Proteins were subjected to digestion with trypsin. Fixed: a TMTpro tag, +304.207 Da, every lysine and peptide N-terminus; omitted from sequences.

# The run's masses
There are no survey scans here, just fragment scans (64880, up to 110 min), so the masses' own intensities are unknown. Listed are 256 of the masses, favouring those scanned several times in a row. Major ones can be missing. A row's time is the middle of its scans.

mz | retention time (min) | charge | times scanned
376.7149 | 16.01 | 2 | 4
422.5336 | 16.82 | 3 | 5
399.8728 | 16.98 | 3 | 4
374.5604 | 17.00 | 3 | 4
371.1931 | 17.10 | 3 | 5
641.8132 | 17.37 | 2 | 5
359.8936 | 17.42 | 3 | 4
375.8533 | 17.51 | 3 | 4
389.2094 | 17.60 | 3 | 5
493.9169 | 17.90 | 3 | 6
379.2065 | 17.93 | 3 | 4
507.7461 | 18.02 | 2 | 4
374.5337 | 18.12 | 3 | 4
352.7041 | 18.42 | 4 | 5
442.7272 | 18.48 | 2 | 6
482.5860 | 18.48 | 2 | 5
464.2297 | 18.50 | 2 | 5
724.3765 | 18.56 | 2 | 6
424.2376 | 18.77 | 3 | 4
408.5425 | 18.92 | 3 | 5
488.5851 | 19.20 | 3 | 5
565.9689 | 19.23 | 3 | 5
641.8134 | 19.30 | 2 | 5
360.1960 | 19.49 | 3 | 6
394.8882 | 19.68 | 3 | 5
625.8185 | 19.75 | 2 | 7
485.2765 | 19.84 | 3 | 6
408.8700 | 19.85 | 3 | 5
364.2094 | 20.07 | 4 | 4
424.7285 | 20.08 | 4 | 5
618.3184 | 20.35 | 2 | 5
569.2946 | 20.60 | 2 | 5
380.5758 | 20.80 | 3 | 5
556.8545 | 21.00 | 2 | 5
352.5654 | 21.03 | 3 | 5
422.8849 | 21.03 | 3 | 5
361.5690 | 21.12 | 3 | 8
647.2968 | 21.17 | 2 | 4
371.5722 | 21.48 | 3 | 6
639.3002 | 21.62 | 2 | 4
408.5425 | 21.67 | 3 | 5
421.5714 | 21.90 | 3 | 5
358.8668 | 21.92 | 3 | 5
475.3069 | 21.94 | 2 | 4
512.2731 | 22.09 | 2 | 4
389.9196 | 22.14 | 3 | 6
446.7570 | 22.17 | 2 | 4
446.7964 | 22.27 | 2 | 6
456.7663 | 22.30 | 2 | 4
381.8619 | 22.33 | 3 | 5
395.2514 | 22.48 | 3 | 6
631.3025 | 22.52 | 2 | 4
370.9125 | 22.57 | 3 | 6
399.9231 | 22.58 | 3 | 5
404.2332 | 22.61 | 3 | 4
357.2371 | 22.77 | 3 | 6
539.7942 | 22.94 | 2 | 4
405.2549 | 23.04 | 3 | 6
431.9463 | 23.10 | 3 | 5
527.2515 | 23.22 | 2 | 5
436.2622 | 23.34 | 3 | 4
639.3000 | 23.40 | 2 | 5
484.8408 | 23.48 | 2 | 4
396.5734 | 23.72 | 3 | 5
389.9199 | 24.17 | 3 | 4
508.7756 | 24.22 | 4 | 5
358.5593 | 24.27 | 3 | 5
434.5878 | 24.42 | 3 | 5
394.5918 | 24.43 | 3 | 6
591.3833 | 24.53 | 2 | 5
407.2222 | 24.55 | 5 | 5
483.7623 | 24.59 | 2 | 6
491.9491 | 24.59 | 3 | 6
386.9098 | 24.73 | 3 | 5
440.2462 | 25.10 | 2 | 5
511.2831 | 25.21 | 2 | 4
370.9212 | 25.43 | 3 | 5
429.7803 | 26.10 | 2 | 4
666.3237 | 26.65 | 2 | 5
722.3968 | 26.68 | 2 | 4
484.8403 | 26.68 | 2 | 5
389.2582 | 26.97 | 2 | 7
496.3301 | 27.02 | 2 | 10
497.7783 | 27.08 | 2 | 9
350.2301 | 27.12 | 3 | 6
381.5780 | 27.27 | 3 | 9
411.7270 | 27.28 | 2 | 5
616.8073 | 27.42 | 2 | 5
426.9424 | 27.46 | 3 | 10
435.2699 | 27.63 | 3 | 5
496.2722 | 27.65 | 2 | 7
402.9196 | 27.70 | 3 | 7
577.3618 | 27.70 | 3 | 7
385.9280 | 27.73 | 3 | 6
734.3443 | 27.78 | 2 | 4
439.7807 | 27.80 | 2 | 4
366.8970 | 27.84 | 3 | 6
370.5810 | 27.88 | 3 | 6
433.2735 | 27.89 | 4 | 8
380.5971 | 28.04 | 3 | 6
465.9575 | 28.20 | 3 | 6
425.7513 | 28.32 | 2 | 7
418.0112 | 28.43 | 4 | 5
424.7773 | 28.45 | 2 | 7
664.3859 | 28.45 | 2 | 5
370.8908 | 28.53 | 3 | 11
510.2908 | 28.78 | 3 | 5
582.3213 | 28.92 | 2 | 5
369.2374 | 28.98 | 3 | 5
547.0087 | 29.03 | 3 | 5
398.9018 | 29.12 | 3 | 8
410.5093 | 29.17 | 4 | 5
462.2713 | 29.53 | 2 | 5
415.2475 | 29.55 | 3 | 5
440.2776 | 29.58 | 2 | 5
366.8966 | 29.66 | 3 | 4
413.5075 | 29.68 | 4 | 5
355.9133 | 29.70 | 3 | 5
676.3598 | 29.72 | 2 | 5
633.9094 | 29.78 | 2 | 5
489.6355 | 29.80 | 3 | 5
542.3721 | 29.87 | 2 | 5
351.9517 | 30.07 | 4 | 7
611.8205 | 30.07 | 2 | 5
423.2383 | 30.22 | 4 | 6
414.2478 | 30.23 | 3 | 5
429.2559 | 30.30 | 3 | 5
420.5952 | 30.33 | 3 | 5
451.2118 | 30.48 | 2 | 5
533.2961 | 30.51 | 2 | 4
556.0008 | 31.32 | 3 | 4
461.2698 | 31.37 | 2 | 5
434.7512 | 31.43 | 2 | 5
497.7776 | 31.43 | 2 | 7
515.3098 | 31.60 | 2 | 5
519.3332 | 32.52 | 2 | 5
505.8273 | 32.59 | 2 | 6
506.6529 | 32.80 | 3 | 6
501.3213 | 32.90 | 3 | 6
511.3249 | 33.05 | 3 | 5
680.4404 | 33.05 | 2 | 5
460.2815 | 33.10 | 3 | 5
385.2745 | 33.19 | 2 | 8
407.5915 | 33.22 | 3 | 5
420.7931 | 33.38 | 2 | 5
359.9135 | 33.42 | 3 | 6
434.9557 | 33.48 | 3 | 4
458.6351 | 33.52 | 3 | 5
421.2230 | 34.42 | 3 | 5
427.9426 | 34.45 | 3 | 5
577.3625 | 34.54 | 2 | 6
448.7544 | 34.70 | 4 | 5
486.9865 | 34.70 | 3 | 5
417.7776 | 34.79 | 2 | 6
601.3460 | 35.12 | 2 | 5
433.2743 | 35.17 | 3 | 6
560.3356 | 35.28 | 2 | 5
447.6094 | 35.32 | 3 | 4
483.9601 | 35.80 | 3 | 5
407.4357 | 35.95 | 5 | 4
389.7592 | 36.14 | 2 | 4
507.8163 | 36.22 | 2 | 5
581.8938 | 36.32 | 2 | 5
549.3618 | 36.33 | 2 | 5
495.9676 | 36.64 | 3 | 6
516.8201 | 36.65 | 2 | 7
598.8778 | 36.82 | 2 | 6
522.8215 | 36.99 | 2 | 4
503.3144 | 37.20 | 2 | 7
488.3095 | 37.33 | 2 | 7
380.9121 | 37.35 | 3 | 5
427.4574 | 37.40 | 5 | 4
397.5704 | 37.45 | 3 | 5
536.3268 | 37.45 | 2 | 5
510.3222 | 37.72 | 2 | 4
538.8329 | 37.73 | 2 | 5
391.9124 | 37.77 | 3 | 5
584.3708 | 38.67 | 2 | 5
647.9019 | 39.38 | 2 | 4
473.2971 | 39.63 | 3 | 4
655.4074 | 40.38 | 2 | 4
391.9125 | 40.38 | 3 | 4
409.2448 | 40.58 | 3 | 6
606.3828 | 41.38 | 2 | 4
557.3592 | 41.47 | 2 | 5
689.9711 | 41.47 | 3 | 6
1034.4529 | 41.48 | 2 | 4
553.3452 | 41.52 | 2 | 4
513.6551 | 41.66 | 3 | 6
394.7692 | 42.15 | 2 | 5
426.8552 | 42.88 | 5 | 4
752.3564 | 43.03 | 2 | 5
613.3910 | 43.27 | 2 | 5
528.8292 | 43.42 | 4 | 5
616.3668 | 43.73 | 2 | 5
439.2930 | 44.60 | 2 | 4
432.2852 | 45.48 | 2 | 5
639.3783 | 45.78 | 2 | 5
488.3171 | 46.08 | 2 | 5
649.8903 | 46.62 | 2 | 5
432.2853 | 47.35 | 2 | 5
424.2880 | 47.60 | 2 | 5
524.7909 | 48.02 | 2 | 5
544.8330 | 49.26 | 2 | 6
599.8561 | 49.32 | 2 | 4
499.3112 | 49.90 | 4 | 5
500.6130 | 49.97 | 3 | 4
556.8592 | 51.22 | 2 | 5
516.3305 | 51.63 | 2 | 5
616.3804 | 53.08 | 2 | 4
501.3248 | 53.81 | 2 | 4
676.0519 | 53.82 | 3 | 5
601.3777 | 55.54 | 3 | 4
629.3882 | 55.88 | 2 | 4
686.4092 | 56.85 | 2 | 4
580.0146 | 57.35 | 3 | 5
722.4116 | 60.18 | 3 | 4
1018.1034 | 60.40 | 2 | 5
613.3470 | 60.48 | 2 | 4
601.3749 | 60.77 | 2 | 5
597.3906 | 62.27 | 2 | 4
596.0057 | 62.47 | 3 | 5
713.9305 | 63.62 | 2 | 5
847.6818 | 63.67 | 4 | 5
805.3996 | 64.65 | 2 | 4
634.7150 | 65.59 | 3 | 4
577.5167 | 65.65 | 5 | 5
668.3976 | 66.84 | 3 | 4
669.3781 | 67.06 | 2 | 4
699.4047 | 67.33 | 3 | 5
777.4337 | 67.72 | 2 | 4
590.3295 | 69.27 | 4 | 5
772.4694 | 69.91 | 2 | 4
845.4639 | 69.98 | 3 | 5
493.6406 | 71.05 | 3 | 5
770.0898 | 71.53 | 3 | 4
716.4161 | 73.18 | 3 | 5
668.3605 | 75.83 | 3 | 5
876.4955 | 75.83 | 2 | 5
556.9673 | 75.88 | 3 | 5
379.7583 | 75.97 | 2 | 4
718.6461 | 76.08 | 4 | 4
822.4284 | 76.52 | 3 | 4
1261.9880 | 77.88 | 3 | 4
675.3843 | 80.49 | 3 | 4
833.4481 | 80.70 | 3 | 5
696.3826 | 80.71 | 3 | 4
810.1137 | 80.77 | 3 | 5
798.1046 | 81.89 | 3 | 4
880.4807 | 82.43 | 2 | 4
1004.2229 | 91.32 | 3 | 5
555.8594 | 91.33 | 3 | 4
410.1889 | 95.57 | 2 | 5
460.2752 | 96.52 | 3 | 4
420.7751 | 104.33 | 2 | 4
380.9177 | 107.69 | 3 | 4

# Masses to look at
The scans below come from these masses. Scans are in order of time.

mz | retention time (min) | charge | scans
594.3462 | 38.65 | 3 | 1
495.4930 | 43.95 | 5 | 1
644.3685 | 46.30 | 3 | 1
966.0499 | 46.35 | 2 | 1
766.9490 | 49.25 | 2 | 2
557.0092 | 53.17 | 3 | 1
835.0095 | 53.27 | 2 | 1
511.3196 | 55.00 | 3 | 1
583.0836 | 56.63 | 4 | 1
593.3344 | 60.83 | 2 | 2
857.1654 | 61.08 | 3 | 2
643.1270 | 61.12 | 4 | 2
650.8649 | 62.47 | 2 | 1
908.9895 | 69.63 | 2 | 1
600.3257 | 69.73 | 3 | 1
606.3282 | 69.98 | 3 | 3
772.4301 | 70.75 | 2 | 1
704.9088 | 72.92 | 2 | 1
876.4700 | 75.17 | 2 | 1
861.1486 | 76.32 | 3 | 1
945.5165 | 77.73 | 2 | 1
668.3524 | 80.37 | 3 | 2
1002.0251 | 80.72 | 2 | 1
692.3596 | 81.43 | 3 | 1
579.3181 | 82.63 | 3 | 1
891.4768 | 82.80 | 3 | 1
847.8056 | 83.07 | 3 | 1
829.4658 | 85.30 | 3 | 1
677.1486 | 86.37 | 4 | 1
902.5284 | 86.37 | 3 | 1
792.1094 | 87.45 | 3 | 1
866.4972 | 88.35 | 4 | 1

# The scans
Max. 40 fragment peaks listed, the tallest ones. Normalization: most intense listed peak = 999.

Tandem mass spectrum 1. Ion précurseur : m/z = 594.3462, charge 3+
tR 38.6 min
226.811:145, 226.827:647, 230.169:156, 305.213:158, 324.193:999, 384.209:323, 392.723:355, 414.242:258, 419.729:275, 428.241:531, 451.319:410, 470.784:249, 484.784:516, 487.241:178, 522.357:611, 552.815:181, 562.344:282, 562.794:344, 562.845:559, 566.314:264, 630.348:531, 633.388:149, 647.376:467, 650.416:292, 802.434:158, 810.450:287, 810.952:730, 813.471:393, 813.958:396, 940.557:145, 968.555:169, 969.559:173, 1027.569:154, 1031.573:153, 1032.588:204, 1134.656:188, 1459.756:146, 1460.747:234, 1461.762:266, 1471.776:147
Annotation: 451.32 y1 +K, 522.36 y2 +A, 650.42 y3 +Q, 813.47 y4 +Y, 1134.66 y7 +HAL, 647.38 b3 +RAD, 324.19 b3^2+, 392.72 b4^2+ +H, 428.24 b5^2+ +A, 968.56 b6 +L, 484.78 b6^2+, 566.31 b7^2+ +Y, 630.35 b8^2+ +Q, 633.39 y3-NH3, 384.21 b4-NH3^2+, 419.73 b5-NH3^2+, 940.56 a6, 305.21 intact tag, 969.56 b6 isotope
Candidate: RADHALYQAK, probability 99%

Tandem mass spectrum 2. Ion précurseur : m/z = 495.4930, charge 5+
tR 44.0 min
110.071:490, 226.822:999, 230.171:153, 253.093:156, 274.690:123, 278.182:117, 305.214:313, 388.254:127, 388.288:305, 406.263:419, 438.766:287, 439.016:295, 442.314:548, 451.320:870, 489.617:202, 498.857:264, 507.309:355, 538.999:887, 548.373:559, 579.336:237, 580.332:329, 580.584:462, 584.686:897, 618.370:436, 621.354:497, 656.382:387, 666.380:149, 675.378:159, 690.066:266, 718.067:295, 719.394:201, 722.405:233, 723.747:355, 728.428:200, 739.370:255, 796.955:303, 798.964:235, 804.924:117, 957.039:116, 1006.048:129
Annotation: 451.32 y1 +K, 442.31 y2^2+ +K, 498.86 y3^2+ +L, 539.00 y8^3+, 584.69 y9^3+ +H, 618.37 y10^3+ +T, 656.38 y11^3+ +N, 690.07 y12^3+ +T, 406.26 b1 +T, 507.31 b2 +T, 621.35 b3 +N, 722.41 b4 +T, 739.37 b10^2+, 110.07 H immonium, 305.21 intact tag
Candidate: TTNTHFRGEELKK, probability 99%

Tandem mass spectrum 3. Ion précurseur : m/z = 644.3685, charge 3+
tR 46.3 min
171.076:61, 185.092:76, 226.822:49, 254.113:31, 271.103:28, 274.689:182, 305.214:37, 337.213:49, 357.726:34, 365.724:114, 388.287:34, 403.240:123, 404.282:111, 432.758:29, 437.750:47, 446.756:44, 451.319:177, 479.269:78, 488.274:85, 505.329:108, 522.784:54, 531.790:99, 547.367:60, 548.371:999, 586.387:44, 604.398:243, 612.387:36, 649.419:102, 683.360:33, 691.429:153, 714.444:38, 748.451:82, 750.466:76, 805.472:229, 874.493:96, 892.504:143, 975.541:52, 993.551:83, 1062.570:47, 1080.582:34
Annotation: 451.32 y1 +K, 548.37 y2 +P, 274.69 y2^2+, 649.42 y3 +T, 750.47 y4 +T, 404.28 b1 +V, 505.33 b2 +T, 604.40 b3 +V, 691.43 b4 +S, 748.45 b5 +G, 805.47 b6 +G, 892.50 b7 +S, 993.55 b8 +T, 1080.58 b9 +S, 586.39 b3-H2O, 874.49 b7-H2O, 975.54 b8-H2O, 1062.57 b9-H2O, 305.21 intact tag
Candidate: VTVSGGSTSTTTPK, probability 99%

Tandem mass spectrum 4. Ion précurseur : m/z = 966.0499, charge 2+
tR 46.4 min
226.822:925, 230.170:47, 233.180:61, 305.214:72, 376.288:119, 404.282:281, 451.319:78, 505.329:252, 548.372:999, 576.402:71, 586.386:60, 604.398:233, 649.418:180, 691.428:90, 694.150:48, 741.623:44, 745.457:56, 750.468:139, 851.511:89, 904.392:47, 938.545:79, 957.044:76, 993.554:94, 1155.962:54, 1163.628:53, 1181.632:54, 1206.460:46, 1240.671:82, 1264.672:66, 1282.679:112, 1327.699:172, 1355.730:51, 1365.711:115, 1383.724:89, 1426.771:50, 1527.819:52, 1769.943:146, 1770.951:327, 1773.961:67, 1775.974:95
Same neutral mass as scan 3, at another charge and at about the same time. The peaks in common include scan 3's b2, b3, b4, b8, y1, y2, y3 and y4.
Annotation: 451.32 y1 +K, 548.37 y2 +P, 649.42 y3 +T, 750.47 y4 +T, 851.51 y5 +T, 938.55 y6 +S, 1240.67 y10, 1327.70 y11 +S, 1426.77 y12 +V, 1527.82 y13 +T, 404.28 b1 +V, 505.33 b2 +T, 604.40 b3 +V, 691.43 b4 +S, 993.55 b8, 1181.63 b10 +ST, 1282.68 b11 +T, 1383.72 b12 +T, 586.39 b3-H2O, 1163.63 b10-H2O, 1264.67 b11-H2O, 1365.71 b12-H2O, 376.29 a1, 576.40 a3, 1355.73 a12, 957.04 parent-H2O^2+, 305.21 intact tag
Candidate: VTVSGGSTSTTTPK, probability 99%

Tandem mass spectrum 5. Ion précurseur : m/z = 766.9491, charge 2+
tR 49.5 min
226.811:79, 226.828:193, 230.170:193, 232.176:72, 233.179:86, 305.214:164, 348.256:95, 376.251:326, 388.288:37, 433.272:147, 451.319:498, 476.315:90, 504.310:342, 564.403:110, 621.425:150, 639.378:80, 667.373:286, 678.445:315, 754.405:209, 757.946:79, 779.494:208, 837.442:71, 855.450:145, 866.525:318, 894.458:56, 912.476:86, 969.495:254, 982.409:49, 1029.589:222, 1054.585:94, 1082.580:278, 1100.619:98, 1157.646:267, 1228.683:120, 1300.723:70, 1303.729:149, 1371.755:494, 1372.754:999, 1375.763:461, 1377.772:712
Annotation: 451.32 y1 +K, 564.40 y2 +I, 621.43 y3 +G, 678.45 y4 +G, 779.49 y5 +T, 866.53 y6 +S, 1029.59 y7 +Y, 1100.62 y8 +A, 1157.65 y9 +G, 376.25 b1 +A, 433.27 b2 +G, 504.31 b3 +A, 667.37 b4 +Y, 754.41 b5 +S, 855.45 b6 +T, 912.48 b7 +G, 969.50 b8 +G, 1082.58 b9 +I, 837.44 b6-H2O, 894.46 b7-H2O, 348.26 a1, 476.32 a3, 639.38 a4, 1054.59 a9, 757.95 parent-H2O^2+, 305.21 intact tag
Candidate: AGAYSTGGIK, probability 99%

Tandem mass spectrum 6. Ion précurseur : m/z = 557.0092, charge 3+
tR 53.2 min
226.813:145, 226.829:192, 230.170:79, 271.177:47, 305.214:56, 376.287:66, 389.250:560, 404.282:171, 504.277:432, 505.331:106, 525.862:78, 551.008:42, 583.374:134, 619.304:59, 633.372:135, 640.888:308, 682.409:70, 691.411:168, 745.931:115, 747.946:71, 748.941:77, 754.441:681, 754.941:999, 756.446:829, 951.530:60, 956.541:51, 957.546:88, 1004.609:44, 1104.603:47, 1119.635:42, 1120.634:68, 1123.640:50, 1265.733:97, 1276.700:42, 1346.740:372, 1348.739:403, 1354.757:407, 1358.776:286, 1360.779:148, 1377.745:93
Annotation: 389.25 y3 +TIR, 504.28 y4 +D, 619.30 y5 +D, 1265.73 y8 +TIK, 633.37 y8^2+, 404.28 b1 +V, 505.33 b2 +T, 525.86 b4^2+ +IK, 583.37 b5^2+ +D, 640.89 b6^2+ +D, 691.41 b7^2+ +T, 271.18 y2-NH3, 682.41 b7-H2O^2+, 376.29 a1, 551.01 parent-H2O^3+, 305.21 intact tag
Candidate: VTIKDDTIR, probability 99%

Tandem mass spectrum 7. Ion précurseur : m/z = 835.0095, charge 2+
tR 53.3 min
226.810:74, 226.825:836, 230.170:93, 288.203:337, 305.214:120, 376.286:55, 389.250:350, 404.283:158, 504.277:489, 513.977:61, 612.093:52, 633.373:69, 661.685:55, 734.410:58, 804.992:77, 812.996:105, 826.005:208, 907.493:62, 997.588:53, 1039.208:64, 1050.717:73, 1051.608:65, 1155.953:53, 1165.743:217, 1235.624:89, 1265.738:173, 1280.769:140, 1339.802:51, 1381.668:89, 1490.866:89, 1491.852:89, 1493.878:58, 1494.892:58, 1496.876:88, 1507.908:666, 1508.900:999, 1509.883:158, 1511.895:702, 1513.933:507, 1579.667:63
The same neutral mass as scan 6, in a different charge state and at about the same time. The peaks in common include scan 6's b1, y3, y4, y8 and y8^2+.
Annotation: 288.20 y2 +IR, 389.25 y3 +T, 504.28 y4 +D, 1051.61 y6 +KD, 1265.74 y8 +TI, 633.37 y8^2+, 404.28 b1 +V, 1050.72 b4 +TIK, 1165.74 b5 +D, 1280.77 b6 +D, 1494.89 b8 +TI, 376.29 a1, 826.01 parent-H2O^2+, 305.21 intact tag
Candidate: VTIKDDTIR, probability 99%

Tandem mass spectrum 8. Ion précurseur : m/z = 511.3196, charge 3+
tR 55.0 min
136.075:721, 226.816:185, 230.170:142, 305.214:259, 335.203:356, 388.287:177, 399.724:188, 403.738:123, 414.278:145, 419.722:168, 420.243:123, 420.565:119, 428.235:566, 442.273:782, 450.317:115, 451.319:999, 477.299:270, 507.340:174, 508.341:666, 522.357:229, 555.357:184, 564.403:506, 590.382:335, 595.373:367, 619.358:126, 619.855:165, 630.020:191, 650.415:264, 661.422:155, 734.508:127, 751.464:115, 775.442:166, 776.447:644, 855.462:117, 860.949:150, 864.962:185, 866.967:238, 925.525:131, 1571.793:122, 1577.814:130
Annotation: 451.32 y1 +K, 564.40 y2 +L, 734.51 y4 +GL, 442.27 b1 +H, 555.36 b2 +I, 335.20 b3^2+ +N, 399.72 b4^2+ +E, 855.46 b5 +G, 428.24 b5^2+, 419.72 b5-NH3^2+, 414.28 a1, 305.21 intact tag
Candidate: HINEGLLK, probability 99%
Another precursor seems to contribute: ATLADYSGK (3+, m/z 511.96): 477.30 b2, 508.34 y2, 590.38 b3, 595.37 y3, 661.42 b4, 776.45 b5

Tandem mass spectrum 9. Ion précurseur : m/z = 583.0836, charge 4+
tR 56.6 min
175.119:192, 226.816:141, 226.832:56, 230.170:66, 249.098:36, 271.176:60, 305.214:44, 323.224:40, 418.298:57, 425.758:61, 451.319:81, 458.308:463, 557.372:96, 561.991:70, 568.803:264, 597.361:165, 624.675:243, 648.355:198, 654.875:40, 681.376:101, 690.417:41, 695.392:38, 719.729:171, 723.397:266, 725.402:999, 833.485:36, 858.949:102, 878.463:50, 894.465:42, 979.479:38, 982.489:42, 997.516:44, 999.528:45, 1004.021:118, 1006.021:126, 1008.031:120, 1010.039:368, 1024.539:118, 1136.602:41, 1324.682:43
Annotation: 175.12 y1 +R, 458.31 y4 +AVL, 597.36 y8^2+, 654.88 y9^2+ +D, 878.46 y13^2+, 418.30 b1 +I, 425.76 b4^2+ +RFE, 1136.60 b7 +GND, 568.80 b7^2+, 1324.68 b9 +TS, 624.68 b11^3+ +KD, 648.36 b12^3+ +A, 681.38 b13^3+ +V, 271.18 y2-NH3, 557.37 b2-NH3, 833.49 b4-NH3, 305.21 intact tag
Candidate: IRFEGNDTSKDAVLR, probability 99%

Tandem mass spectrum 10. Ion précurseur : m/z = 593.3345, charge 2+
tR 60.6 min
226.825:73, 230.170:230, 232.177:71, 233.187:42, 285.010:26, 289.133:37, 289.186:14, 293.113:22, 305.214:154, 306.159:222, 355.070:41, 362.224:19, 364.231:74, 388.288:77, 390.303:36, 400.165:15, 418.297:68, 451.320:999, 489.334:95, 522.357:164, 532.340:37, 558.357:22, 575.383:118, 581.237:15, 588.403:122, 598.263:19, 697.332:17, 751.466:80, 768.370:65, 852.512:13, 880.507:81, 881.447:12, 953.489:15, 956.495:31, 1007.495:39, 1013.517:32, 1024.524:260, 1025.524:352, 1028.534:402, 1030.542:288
Annotation: 306.16 y2 +MR, 598.26 y4 +YE, 697.33 y5 +V, 768.37 y6 +A, 418.30 b1 +I, 489.33 b2 +A, 588.40 b3 +V, 751.47 b4 +Y, 880.51 b5 +E, 289.13 y2-NH3, 581.24 y4-NH3, 390.30 a1, 852.51 a5, 305.21 intact tag
Candidate: IAVYEMR, probability 99%

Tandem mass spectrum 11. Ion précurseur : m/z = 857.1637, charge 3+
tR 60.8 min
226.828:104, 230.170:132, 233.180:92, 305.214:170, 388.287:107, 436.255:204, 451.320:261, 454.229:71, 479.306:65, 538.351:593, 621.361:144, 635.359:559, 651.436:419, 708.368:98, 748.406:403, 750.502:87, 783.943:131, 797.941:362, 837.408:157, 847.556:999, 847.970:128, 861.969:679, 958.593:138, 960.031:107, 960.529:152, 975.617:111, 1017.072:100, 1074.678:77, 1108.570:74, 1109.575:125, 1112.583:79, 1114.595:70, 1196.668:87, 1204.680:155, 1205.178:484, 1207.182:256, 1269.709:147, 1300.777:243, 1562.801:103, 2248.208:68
Annotation: 451.32 y1 +K, 538.35 y2 +S, 651.44 y3 +I, 750.50 y4 +V, 847.56 y5 +P, 975.62 y6 +Q, 1074.68 y7 +V, 1300.78 y9 +PE, 436.26 b1 +M, 708.37 b4 +GTN, 837.41 b5 +E, 1269.71 b6 +K, 635.36 b6^2+, 748.41 b8^2+ +PE, 797.94 b9^2+ +V, 861.97 b10^2+ +Q, 960.03 b12^2+ +PV, 958.59 y6-NH3, 479.31 y6-H2O^2+, 454.23 internal-PEVQ, 305.21 intact tag, 960.53 b12^2+ isotope
Candidate: MGTNEKPEVQPVISK, probability 99%

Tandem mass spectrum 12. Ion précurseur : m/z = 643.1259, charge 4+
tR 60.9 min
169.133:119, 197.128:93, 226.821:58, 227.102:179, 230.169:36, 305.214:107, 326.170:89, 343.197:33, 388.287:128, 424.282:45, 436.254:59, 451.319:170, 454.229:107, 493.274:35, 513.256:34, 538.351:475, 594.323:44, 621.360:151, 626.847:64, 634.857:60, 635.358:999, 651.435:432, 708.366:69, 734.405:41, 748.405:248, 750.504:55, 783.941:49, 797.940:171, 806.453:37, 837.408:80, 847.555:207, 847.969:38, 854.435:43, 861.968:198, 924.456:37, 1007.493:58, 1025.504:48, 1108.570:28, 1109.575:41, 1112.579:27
Same neutral mass as scan 11, in a different charge state and at about the same time. Shared peaks include scan 11's b8^2+, b9^2+, b10^2+, y1, y2, y3, y4 and y5.
Annotation: 451.32 y1 +K, 538.35 y2 +S, 651.44 y3 +I, 750.50 y4 +V, 847.56 y5 +P, 424.28 y5^2+, 436.25 b1 +M, 493.27 b2 +G, 594.32 b3 +T, 708.37 b4 +N, 837.41 b5 +E, 635.36 b6^2+ +K, 748.41 b8^2+ +PE, 797.94 b9^2+ +V, 861.97 b10^2+ +Q, 626.85 b6-NH3^2+, 169.13 internal-PV-CO, 197.13 internal-PV, 227.10 internal-PE, 326.17 internal-PEV, 454.23 internal-PEVQ, 305.21 intact tag
Candidate: MGTNEKPEVQPVISK, probability 99%

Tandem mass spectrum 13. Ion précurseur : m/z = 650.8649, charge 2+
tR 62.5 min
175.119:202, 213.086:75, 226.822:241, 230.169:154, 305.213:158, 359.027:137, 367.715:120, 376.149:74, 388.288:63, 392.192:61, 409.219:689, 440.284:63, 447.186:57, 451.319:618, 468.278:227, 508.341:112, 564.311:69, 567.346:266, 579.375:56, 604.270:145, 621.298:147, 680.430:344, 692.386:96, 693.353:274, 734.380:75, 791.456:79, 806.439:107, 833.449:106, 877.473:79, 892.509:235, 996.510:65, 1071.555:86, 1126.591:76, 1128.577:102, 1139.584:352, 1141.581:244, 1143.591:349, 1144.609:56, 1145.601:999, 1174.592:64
Annotation: 175.12 y1 +R, 409.22 y3 +YA, 621.30 y5 +PD, 734.38 y6 +L, 833.45 y7 +V, 468.28 b1 +Y, 567.35 b2 +V, 680.43 b3 +L, 892.51 b5 +PD, 392.19 y3-NH3, 604.27 y5-NH3, 440.28 a1, 376.15 internal-PDY, 447.19 internal-PDYA, 305.21 intact tag
Candidate: YVLPDYAR, probability 99%

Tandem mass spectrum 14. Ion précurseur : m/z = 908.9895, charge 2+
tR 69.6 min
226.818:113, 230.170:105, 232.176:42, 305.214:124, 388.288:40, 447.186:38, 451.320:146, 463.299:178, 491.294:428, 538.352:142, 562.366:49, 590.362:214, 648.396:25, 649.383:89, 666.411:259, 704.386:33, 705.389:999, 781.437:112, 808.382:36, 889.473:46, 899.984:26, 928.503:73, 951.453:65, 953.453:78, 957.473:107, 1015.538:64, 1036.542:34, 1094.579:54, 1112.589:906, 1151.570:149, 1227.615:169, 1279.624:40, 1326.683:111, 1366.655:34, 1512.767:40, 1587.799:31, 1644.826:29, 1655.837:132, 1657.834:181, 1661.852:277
Annotation: 451.32 y1 +K, 538.35 y2 +S, 666.41 y3 +Q, 781.44 y4 +D, 928.50 y5 +F, 1015.54 y6 +S, 1112.59 y7 +P, 1227.62 y8 +D, 1326.68 y9 +V, 491.29 b1 +W, 590.36 b2 +V, 705.39 b3 +D, 889.47 b5 +PS, 1036.54 b6 +F, 1151.57 b7 +D, 1279.62 b8 +Q, 1366.66 b9 +S, 648.40 y3-H2O, 649.38 y3-NH3, 1094.58 y7-H2O, 463.30 a1, 562.37 a2, 899.98 parent-H2O^2+, 447.19 internal-DPSF, 305.21 intact tag
Candidate: WVDPSFDQSK, probability 99%

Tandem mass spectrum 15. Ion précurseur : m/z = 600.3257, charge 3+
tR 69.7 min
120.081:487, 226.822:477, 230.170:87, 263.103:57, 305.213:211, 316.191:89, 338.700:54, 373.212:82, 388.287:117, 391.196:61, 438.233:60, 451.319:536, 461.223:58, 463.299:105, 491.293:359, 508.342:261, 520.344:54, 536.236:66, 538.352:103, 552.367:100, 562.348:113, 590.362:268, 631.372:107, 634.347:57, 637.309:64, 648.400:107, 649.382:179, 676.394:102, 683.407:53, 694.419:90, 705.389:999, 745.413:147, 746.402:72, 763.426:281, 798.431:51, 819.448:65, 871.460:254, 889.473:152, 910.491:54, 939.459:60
Compared with scan 14, the neutral mass is about 18.01 Da lighter. Shared peaks include scan 14's b1, b2, b3, b5, y1 and y2. Shifted by that mass: scan 14's y4 to 763.43, y5 to 910.49.
Annotation: 451.32 y1 +K, 538.35 y2 +S, 763.43 y4 +D[Dehydrated]Q, 910.49 y5 +F, 491.29 b1 +W, 590.36 b2 +V, 705.39 b3 +D, 889.47 b5 +PS, 520.34 y2-H2O, 648.40 y3-H2O, 649.38 y3-NH3, 745.41 y4-H2O, 746.40 y4-NH3, 373.21 y4-H2O^2+, 871.46 b5-H2O, 463.30 a1, 120.08 F immonium, 305.21 intact tag
Candidate: WVDPSFD[Dehydrated]QSK, probability 70%; else WVDPSFDQS[Dehydrated]K, probability 15%
Same sequence; the site is what is uncertain.

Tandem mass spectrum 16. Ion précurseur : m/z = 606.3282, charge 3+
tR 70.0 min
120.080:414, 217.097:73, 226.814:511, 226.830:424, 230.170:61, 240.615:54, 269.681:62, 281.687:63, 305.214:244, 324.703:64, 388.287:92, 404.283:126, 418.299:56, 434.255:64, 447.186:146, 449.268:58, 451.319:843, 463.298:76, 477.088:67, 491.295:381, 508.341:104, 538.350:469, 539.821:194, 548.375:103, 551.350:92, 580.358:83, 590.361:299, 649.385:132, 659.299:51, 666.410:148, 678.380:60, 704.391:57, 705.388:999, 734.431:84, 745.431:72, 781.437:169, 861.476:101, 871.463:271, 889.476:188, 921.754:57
The same neutral mass as scan 14, at another charge and at about the same time. Shared peaks include that scan's b1, b2, b3, b5, y1, y2, y3 and y4.
Annotation: 451.32 y1 +K, 538.35 y2 +S, 269.68 y2^2+, 666.41 y3 +Q, 781.44 y4 +D, 491.30 b1 +W, 590.36 b2 +V, 705.39 b3 +D, 889.48 b5 +PS, 649.39 y3-NH3, 324.70 y3-H2O^2+, 871.46 b5-H2O, 463.30 a1, 861.48 a5, 447.19 internal-DPSF, 120.08 F immonium, 305.21 intact tag
Candidate: WVDPSFDQSK, probability 99%

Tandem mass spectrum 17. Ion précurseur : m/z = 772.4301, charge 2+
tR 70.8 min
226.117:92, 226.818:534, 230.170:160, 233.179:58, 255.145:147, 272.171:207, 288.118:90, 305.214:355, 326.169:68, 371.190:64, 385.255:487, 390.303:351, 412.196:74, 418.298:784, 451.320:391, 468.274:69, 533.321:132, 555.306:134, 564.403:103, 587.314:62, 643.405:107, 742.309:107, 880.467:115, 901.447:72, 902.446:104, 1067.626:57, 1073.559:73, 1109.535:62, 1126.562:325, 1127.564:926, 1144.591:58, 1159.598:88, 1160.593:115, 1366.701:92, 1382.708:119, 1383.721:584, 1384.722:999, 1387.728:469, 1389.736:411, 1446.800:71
Annotation: 272.17 y2 +PR, 385.26 y3 +I, 587.31 y5 +SD, 901.45 y7 +WQ, 1126.56 y9 +PQ, 418.30 b1 +L, 643.41 b3 +PQ, 1159.60 b7, 255.15 y2-NH3, 1109.54 y9-NH3, 390.30 a1, 326.17 internal-DIP, 412.20 internal-PQW, 305.21 intact tag, 1160.59 b7 isotope
Candidate: LPQWQSDIPR, probability 99%

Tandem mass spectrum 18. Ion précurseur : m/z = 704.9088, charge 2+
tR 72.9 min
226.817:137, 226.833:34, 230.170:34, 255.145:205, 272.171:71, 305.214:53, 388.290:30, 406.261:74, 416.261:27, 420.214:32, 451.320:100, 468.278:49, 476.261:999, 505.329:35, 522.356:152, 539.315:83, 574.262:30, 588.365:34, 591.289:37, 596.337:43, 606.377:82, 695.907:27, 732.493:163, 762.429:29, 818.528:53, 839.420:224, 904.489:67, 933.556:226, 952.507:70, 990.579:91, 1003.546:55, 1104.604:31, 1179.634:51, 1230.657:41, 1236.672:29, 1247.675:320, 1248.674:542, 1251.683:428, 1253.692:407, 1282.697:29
Annotation: 272.17 y2 +PR, 476.26 y4 +GF, 591.29 y5 +D, 904.49 y8 +TVL, 1003.55 y9 +V, 406.26 b1 +T, 505.33 b2 +V, 606.38 b3 +T, 818.53 b5 +VL, 933.56 b6 +D, 990.58 b7 +G, 255.15 y2-NH3, 574.26 y5-NH3, 588.37 b3-H2O, 695.91 parent-H2O^2+, 305.21 intact tag
Candidate: TVTVLDGFPR, probability 99%

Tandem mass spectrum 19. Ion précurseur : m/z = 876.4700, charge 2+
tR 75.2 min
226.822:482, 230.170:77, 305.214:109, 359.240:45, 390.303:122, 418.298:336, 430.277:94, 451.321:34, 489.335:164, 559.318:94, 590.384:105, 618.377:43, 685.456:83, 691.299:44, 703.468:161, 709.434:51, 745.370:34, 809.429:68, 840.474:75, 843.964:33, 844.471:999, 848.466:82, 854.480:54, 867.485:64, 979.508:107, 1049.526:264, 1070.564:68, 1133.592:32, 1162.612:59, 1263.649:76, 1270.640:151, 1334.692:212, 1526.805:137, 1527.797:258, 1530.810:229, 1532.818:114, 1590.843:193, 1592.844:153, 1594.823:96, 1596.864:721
Annotation: 359.24 y3 +ALR, 418.30 b1 +I, 489.34 b2 +A, 618.38 b3 +E, 848.47 b5 +TE, 979.51 b6 +M, 1133.59 b8 +PG, 709.43 y7-CH4SO, 840.47 y8-CH4SO, 1070.56 y10-CH4SO, 1270.64 y12-CH4SO, 390.30 a1, 590.38 a3, 844.47 parent-CH4SO^2+, 305.21 intact tag
Candidate: IAETEMPGLM[Oxidation]ALR, probability 95%
Another precursor seems to contribute: LATLPTYEEAIAR (2+, m/z 876.50): 430.28 y4, 559.32 y5, 703.47 b4, 1049.53 y9, 1162.61 y10, 1263.65 y11, 1334.69 y12

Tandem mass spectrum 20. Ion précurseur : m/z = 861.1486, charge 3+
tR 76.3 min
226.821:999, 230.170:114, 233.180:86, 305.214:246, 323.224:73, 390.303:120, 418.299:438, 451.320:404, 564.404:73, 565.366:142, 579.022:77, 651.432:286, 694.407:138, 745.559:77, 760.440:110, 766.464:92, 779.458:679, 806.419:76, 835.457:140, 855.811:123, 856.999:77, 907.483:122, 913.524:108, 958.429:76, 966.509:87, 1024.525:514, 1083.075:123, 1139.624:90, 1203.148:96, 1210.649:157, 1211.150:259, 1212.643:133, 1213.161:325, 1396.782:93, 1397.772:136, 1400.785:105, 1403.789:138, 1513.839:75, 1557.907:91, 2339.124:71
Annotation: 451.32 y1 +K, 564.40 y2 +I, 651.43 y3 +S, 766.46 y4 +D, 913.52 y5 +F, 1557.91 y8 +PKD, 779.46 y8^2+, 418.30 b1 +L, 565.37 b2 +F, 694.41 b3 +E, 1024.53 b6 +TND, 390.30 a1, 907.48 internal-PKDFD, 305.21 intact tag
Candidate: LFETNDPKDFDSIK, probability 99%

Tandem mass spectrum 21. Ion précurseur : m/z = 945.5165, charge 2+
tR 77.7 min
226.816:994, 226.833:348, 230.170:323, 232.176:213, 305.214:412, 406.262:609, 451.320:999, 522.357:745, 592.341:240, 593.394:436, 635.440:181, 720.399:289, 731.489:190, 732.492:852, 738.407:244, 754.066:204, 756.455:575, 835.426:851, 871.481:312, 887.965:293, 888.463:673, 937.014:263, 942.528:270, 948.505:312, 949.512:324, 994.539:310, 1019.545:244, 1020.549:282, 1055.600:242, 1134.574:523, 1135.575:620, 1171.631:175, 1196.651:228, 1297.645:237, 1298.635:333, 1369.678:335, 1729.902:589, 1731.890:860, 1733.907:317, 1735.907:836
Annotation: 451.32 y1 +K, 522.36 y2 +A, 593.39 y3 +A, 756.46 y4 +Y, 871.48 y5 +D, 942.53 y6 +A, 1055.60 y7 +L, 406.26 b1 +T, 592.34 b2 +W, 720.40 b3 +Q, 835.43 b4 +D, 948.51 b5 +L, 1019.55 b6 +A, 1134.57 b7 +D, 1297.65 b8 +Y, 305.21 intact tag, 949.51 b5 isotope, 1020.55 b6 isotope, 1135.58 b7 isotope
Candidate: TWQDLADYAAK, probability 99%

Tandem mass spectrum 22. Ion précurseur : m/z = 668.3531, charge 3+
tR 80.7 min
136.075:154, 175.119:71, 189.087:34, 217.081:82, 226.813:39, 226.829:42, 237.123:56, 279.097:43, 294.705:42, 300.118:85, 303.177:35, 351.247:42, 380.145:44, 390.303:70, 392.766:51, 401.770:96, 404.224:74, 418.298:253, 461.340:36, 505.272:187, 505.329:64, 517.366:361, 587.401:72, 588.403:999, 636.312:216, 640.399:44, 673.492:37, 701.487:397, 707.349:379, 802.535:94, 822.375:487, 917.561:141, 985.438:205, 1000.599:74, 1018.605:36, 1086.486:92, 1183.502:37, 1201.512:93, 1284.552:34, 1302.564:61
Annotation: 175.12 y1 +R, 303.18 y2 +Q, 404.22 y3 +T, 505.27 y4 +T, 636.31 y5 +M, 707.35 y6 +A, 822.38 y7 +D, 985.44 y8 +Y, 1086.49 y9 +T, 1201.51 y10 +D, 1302.56 y11 +T, 418.30 b1 +I, 517.37 b2 +V, 588.40 b3 +A, 701.49 b4 +I, 802.54 b5 +T, 917.56 b6 +D, 1018.61 b7 +T, 1183.50 y10-H2O, 1284.55 y11-H2O, 1000.60 b7-H2O, 390.30 a1, 673.49 a4, 189.09 internal-TD-CO, 217.08 internal-TD, 279.10 internal-YD, 380.15 internal-DTY, 136.08 Y immonium
Candidate: IVAITDTYDAMTTQR, probability 99%

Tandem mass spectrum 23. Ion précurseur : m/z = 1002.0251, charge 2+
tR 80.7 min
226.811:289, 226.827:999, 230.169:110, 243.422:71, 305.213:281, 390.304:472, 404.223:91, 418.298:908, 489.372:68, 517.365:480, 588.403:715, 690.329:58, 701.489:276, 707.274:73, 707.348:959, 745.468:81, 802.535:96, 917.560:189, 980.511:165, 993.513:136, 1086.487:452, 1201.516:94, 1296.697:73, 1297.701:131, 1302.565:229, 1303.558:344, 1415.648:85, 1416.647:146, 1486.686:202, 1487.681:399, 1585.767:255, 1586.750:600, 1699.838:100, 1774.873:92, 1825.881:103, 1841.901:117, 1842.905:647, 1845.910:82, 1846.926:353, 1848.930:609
The same neutral mass as scan 22, in a different charge state and at about the same time. Shared peaks include scan 22's b4, b5, b6, y3, y6, y9, y10 and y11.
Annotation: 404.22 y3 +TQR, 707.35 y6 +AMT, 1086.49 y9 +TYD, 1201.52 y10 +D, 1302.57 y11 +T, 1415.65 y12 +I, 1486.69 y13 +A, 418.30 b1 +I, 517.37 b2 +V, 588.40 b3 +A, 701.49 b4 +I, 802.54 b5 +T, 917.56 b6 +D, 1296.70 b9 +TYD, 690.33 y6-NH3, 390.30 a1, 489.37 a2, 993.51 parent-NH3^2+, 305.21 intact tag, 1303.56 y11 isotope, 1416.65 y12 isotope
Candidate: IVAITDTYDAMTTQR, probability 99%

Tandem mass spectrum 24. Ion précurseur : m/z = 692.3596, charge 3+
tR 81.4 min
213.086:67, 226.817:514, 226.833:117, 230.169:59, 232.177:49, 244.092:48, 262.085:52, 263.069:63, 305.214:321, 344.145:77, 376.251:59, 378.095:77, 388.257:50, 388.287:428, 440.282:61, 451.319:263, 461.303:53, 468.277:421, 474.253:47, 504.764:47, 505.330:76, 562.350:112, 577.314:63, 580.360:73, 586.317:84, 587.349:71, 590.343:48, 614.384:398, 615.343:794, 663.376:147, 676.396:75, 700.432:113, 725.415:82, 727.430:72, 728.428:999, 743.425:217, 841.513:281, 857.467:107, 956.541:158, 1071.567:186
Annotation: 614.38 y2 +KY, 743.43 y3 +E, 857.47 y4 +N, 468.28 b1 +Y, 615.34 b2 +F, 728.43 b3 +L, 841.51 b4 +L, 956.54 b5 +D, 1071.57 b6 +D, 725.42 y3-H2O, 440.28 a1, 587.35 a2, 700.43 a3, 244.09 internal-NE, 262.09 internal-M[Oxidation]N, 263.07 internal-DM[Oxidation], 344.15 internal-LDD, 378.10 internal-DDM[Oxidation], 562.35 internal-EK, 676.40 internal-NEK, 305.21 intact tag
Candidate: YFLLDDM[Oxidation]NEKY, probability 99%

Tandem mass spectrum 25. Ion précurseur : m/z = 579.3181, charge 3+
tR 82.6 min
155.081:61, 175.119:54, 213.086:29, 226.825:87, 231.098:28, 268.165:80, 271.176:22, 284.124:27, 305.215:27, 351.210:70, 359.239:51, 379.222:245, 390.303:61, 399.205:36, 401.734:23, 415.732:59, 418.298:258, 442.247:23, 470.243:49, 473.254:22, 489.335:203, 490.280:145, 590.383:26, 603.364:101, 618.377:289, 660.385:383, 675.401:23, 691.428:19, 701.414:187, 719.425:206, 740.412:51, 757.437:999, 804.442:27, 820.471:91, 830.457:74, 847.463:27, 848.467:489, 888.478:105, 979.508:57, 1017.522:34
Against scan 19, the neutral mass is about 15.99 Da lighter. The peaks in common include scan 19's b1, b2, b3, b5, b6 and y3.
Annotation: 175.12 y1 +R, 359.24 y3 +AL, 490.28 y4 +M, 603.36 y5 +L, 660.39 y6 +G, 757.44 y7 +P, 379.22 y7^2+, 888.48 y8 +M, 1017.52 y9 +E, 418.30 b1 +I, 489.34 b2 +A, 618.38 b3 +E, 719.43 b4 +T, 848.47 b5 +E, 979.51 b6 +M, 271.18 y2-NH3, 473.25 y4-NH3, 740.41 y7-NH3, 701.41 b4-H2O, 830.46 b5-H2O, 390.30 a1, 590.38 a3, 691.43 a4, 820.47 a5, 155.08 internal-PG, 213.09 internal-ET-H2O, 231.10 internal-ET, 268.17 internal-PGL, 399.21 internal-MPGL, 470.24 internal-PGLMA, 305.22 intact tag
Candidate: IAETEMPGLMALR, probability 99%

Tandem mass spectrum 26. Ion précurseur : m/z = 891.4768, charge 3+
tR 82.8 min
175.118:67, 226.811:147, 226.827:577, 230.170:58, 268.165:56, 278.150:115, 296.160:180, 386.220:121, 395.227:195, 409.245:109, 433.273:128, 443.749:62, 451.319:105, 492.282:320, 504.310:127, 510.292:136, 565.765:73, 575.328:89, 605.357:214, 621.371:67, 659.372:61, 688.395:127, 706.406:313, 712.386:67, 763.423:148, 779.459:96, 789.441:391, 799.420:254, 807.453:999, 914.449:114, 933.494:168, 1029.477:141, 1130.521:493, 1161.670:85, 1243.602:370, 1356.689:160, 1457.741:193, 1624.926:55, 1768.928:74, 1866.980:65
Annotation: 175.12 y1 +R, 575.33 y4 +WTL, 712.39 y5 +H, 799.42 y6 +S, 914.45 y7 +D, 1029.48 y8 +D, 1130.52 y9 +T, 565.77 y9^2+, 1243.60 y10 +I, 1356.69 y11 +L, 1457.74 y12 +T, 1768.93 y15 +PTL, 933.49 y16^2+ +P, 433.27 b1 +Q, 504.31 b2 +A, 605.36 b3 +T, 706.41 b4 +T, 807.45 b5 +T, 688.40 b4-H2O, 789.44 b5-H2O, 779.46 a5, 278.15 internal-TPP-H2O, 296.16 internal-TPP, 409.25 internal-PPTL, 510.29 internal-PPTLT
Candidate: QATTTPPTLTLITDDSHWTLR, probability 99%

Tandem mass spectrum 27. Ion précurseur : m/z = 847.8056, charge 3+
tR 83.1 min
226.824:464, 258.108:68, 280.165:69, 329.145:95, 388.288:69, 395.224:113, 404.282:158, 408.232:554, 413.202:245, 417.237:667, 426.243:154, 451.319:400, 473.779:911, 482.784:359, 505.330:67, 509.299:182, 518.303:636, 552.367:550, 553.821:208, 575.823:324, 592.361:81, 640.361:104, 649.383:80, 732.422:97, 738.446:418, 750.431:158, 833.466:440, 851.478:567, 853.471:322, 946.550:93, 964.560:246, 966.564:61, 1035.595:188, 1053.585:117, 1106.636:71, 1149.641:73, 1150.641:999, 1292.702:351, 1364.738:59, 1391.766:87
Annotation: 451.32 y1 +K, 552.37 y2 +T, 738.45 y3 +W, 853.47 y4 +D, 966.56 y5 +L, 1053.59 y6 +S, 1150.64 y7 +P, 575.82 y7^2+, 1364.74 y9 +DV, 404.28 b1 +V, 505.33 b2 +T, 592.36 b3 +S, 649.38 b4 +G, 750.43 b5 +T, 851.48 b6 +T, 964.56 b7 +L, 1035.60 b8 +A, 1106.64 b9 +A, 1292.70 b11 +AD, 1391.77 b12 +V, 732.42 b5-H2O, 833.47 b6-H2O, 946.55 b7-H2O, 258.11 internal-AAD, 329.15 internal-AAAD, 413.20 internal-PSLD
Candidate: VTSGTTLAAADVPSLDWTK, probability 99%

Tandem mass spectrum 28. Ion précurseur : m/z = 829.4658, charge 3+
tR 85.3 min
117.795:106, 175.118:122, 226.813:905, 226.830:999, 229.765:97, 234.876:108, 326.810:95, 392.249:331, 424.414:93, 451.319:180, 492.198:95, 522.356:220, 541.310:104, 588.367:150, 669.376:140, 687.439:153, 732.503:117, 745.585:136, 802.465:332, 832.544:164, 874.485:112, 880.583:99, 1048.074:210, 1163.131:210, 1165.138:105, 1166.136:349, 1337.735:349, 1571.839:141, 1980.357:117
Annotation: 175.12 y1 +R, 1337.74 y8, 669.38 y8^2+, 1571.84 y10 +SF, 1048.07 y15^2+, 392.25 b1 +S, 588.37 b3 +PV, 687.44 b4 +V, 802.47 b5 +D
Candidate: SPVVDISFPEIEKFDR, probability 90%

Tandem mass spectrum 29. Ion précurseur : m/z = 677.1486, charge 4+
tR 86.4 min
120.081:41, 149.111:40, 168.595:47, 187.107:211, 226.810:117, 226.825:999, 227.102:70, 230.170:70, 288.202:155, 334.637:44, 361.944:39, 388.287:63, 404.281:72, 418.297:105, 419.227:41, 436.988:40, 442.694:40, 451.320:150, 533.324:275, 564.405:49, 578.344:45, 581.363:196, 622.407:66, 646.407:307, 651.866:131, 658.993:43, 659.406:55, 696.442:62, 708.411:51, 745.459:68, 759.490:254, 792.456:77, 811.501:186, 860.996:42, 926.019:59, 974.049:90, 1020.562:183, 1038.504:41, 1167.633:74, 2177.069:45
Annotation: 288.20 y2 +LR, 811.50 y7, 622.41 y8^2+ +K, 861.00 y12^2+, 974.05 y14^2+ +PE, 404.28 b1 +V, 533.32 b2 +E, 646.41 b3 +L, 759.49 b4 +L, 696.44 y6-H2O, 120.08 F immonium
Candidate: VELLPENSEFKPIVVDLR, probability 90%

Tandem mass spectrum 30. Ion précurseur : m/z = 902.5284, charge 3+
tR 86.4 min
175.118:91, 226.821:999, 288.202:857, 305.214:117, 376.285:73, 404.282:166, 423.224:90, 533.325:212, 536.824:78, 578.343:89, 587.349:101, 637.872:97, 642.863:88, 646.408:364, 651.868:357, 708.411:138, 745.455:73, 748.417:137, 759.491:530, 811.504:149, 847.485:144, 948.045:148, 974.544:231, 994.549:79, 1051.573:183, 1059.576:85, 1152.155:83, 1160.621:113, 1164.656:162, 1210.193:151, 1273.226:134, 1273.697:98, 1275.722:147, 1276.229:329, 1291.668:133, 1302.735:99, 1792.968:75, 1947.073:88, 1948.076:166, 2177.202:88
The same neutral mass as scan 29, at another charge and at about the same time. The peaks in common include that scan's b1, b2, b3, b4, y2 and y7.
Annotation: 175.12 y1 +R, 288.20 y2 +L, 811.50 y7, 1947.07 y14, 404.28 b1 +V, 533.33 b2 +E, 646.41 b3 +L, 759.49 b4 +L, 948.05 b11^2+, 376.29 a1, 305.21 intact tag, 1948.08 y14 isotope
Candidate: VELLPENSEFKPIVVDLR, probability 90%

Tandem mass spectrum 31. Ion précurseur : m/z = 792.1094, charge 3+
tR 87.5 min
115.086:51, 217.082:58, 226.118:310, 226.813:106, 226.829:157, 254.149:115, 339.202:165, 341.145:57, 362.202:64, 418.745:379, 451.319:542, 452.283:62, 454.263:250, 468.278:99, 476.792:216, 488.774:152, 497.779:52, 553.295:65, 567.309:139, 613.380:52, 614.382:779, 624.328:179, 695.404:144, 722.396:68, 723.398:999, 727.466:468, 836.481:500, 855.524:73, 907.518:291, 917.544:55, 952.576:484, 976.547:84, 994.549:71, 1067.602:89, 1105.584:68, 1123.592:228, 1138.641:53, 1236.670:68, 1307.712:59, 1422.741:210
Annotation: 451.32 y1 +K, 614.38 y2 +Y, 727.47 y3 +L, 855.52 y4 +Q, 952.58 y5 +P, 476.79 y5^2+, 1067.60 y6 +D, 1138.64 y7 +A, 452.28 b1 +F, 567.31 b2 +D, 624.33 b3 +G, 723.40 b4 +V, 836.48 b5 +L, 907.52 b6 +A, 994.55 b7 +S, 1123.59 b8 +E, 1236.67 b9 +L, 1307.71 b10 +A, 1422.74 b11 +D, 468.28 y5-NH3^2+, 976.55 b7-H2O, 1105.58 b8-H2O, 695.40 a4, 217.08 internal-SE, 226.12 internal-PQ, 339.20 internal-PQL, 341.15 internal-DPQ
Candidate: FDGVLASELADPQLYK, probability 99%

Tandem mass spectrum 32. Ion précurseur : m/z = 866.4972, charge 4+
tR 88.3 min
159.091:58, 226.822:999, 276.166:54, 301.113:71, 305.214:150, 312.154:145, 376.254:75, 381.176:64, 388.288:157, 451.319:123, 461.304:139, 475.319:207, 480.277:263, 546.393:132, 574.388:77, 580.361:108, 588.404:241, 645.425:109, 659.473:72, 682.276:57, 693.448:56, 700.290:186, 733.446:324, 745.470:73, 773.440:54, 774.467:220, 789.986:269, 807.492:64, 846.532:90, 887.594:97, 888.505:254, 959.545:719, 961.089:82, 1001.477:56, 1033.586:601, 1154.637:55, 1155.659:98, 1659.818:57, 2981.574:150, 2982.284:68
Annotation: 451.32 y1 +K, 580.36 y2 +E, 693.45 y3 +L, 807.49 y4 +N, 1033.59 y6 +PE, 733.45 y7^2+ +K, 789.99 y8^2+ +L, 846.53 y9^2+ +I, 376.25 b1 +A, 475.32 b2 +V, 588.40 b3 +L, 645.43 b4 +G, 774.47 b5 +E, 888.51 b6 +N, 959.55 b7 +A, 1155.66 b9 +PV, 301.11 internal-GEN, 312.15 internal-PVD, 546.39 internal-LK, 659.47 internal-ILK, 700.29 internal-PVDSWD, 159.09 W immonium, 305.21 intact tag
Candidate: AVLGENAPVDSWDLILKPENLEK, probability 99%

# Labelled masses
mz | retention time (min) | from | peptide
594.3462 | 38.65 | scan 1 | RADHALYQAK
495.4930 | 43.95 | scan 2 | TTNTHFRGEELKK
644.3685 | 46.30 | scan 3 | VTVSGGSTSTTTPK
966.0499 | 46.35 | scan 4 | VTVSGGSTSTTTPK
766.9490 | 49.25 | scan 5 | AGAYSTGGIK
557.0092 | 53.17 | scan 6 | VTIKDDTIR
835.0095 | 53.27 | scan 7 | VTIKDDTIR
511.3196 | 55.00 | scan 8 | HINEGLLK
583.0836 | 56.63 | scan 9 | IRFEGNDTSKDAVLR
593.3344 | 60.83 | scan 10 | IAVYEMR
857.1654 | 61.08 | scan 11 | MGTNEKPEVQPVISK
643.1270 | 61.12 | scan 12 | MGTNEKPEVQPVISK
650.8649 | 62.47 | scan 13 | YVLPDYAR
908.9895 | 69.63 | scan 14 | WVDPSFDQSK
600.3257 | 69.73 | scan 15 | WVDPSFD[Dehydrated]QSK (site uncertain)
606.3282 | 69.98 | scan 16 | WVDPSFDQSK
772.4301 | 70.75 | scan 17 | LPQWQSDIPR
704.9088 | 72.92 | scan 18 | TVTVLDGFPR
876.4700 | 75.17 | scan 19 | IAETEMPGLM[Oxidation]ALR
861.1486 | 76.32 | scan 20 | LFETNDPKDFDSIK
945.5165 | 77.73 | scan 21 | TWQDLADYAAK
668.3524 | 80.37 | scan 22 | IVAITDTYDAMTTQR
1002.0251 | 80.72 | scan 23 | IVAITDTYDAMTTQR
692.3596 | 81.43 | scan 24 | YFLLDDM[Oxidation]NEKY
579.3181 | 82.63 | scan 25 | IAETEMPGLMALR
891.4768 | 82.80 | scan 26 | QATTTPPTLTLITDDSHWTLR
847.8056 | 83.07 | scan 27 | VTSGTTLAAADVPSLDWTK
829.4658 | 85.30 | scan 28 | SPVVDISFPEIEKFDR
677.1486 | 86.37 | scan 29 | VELLPENSEFKPIVVDLR
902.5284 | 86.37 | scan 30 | VELLPENSEFKPIVVDLR
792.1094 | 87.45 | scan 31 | FDGVLASELADPQLYK
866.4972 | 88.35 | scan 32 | AVLGENAPVDSWDLILKPENLEK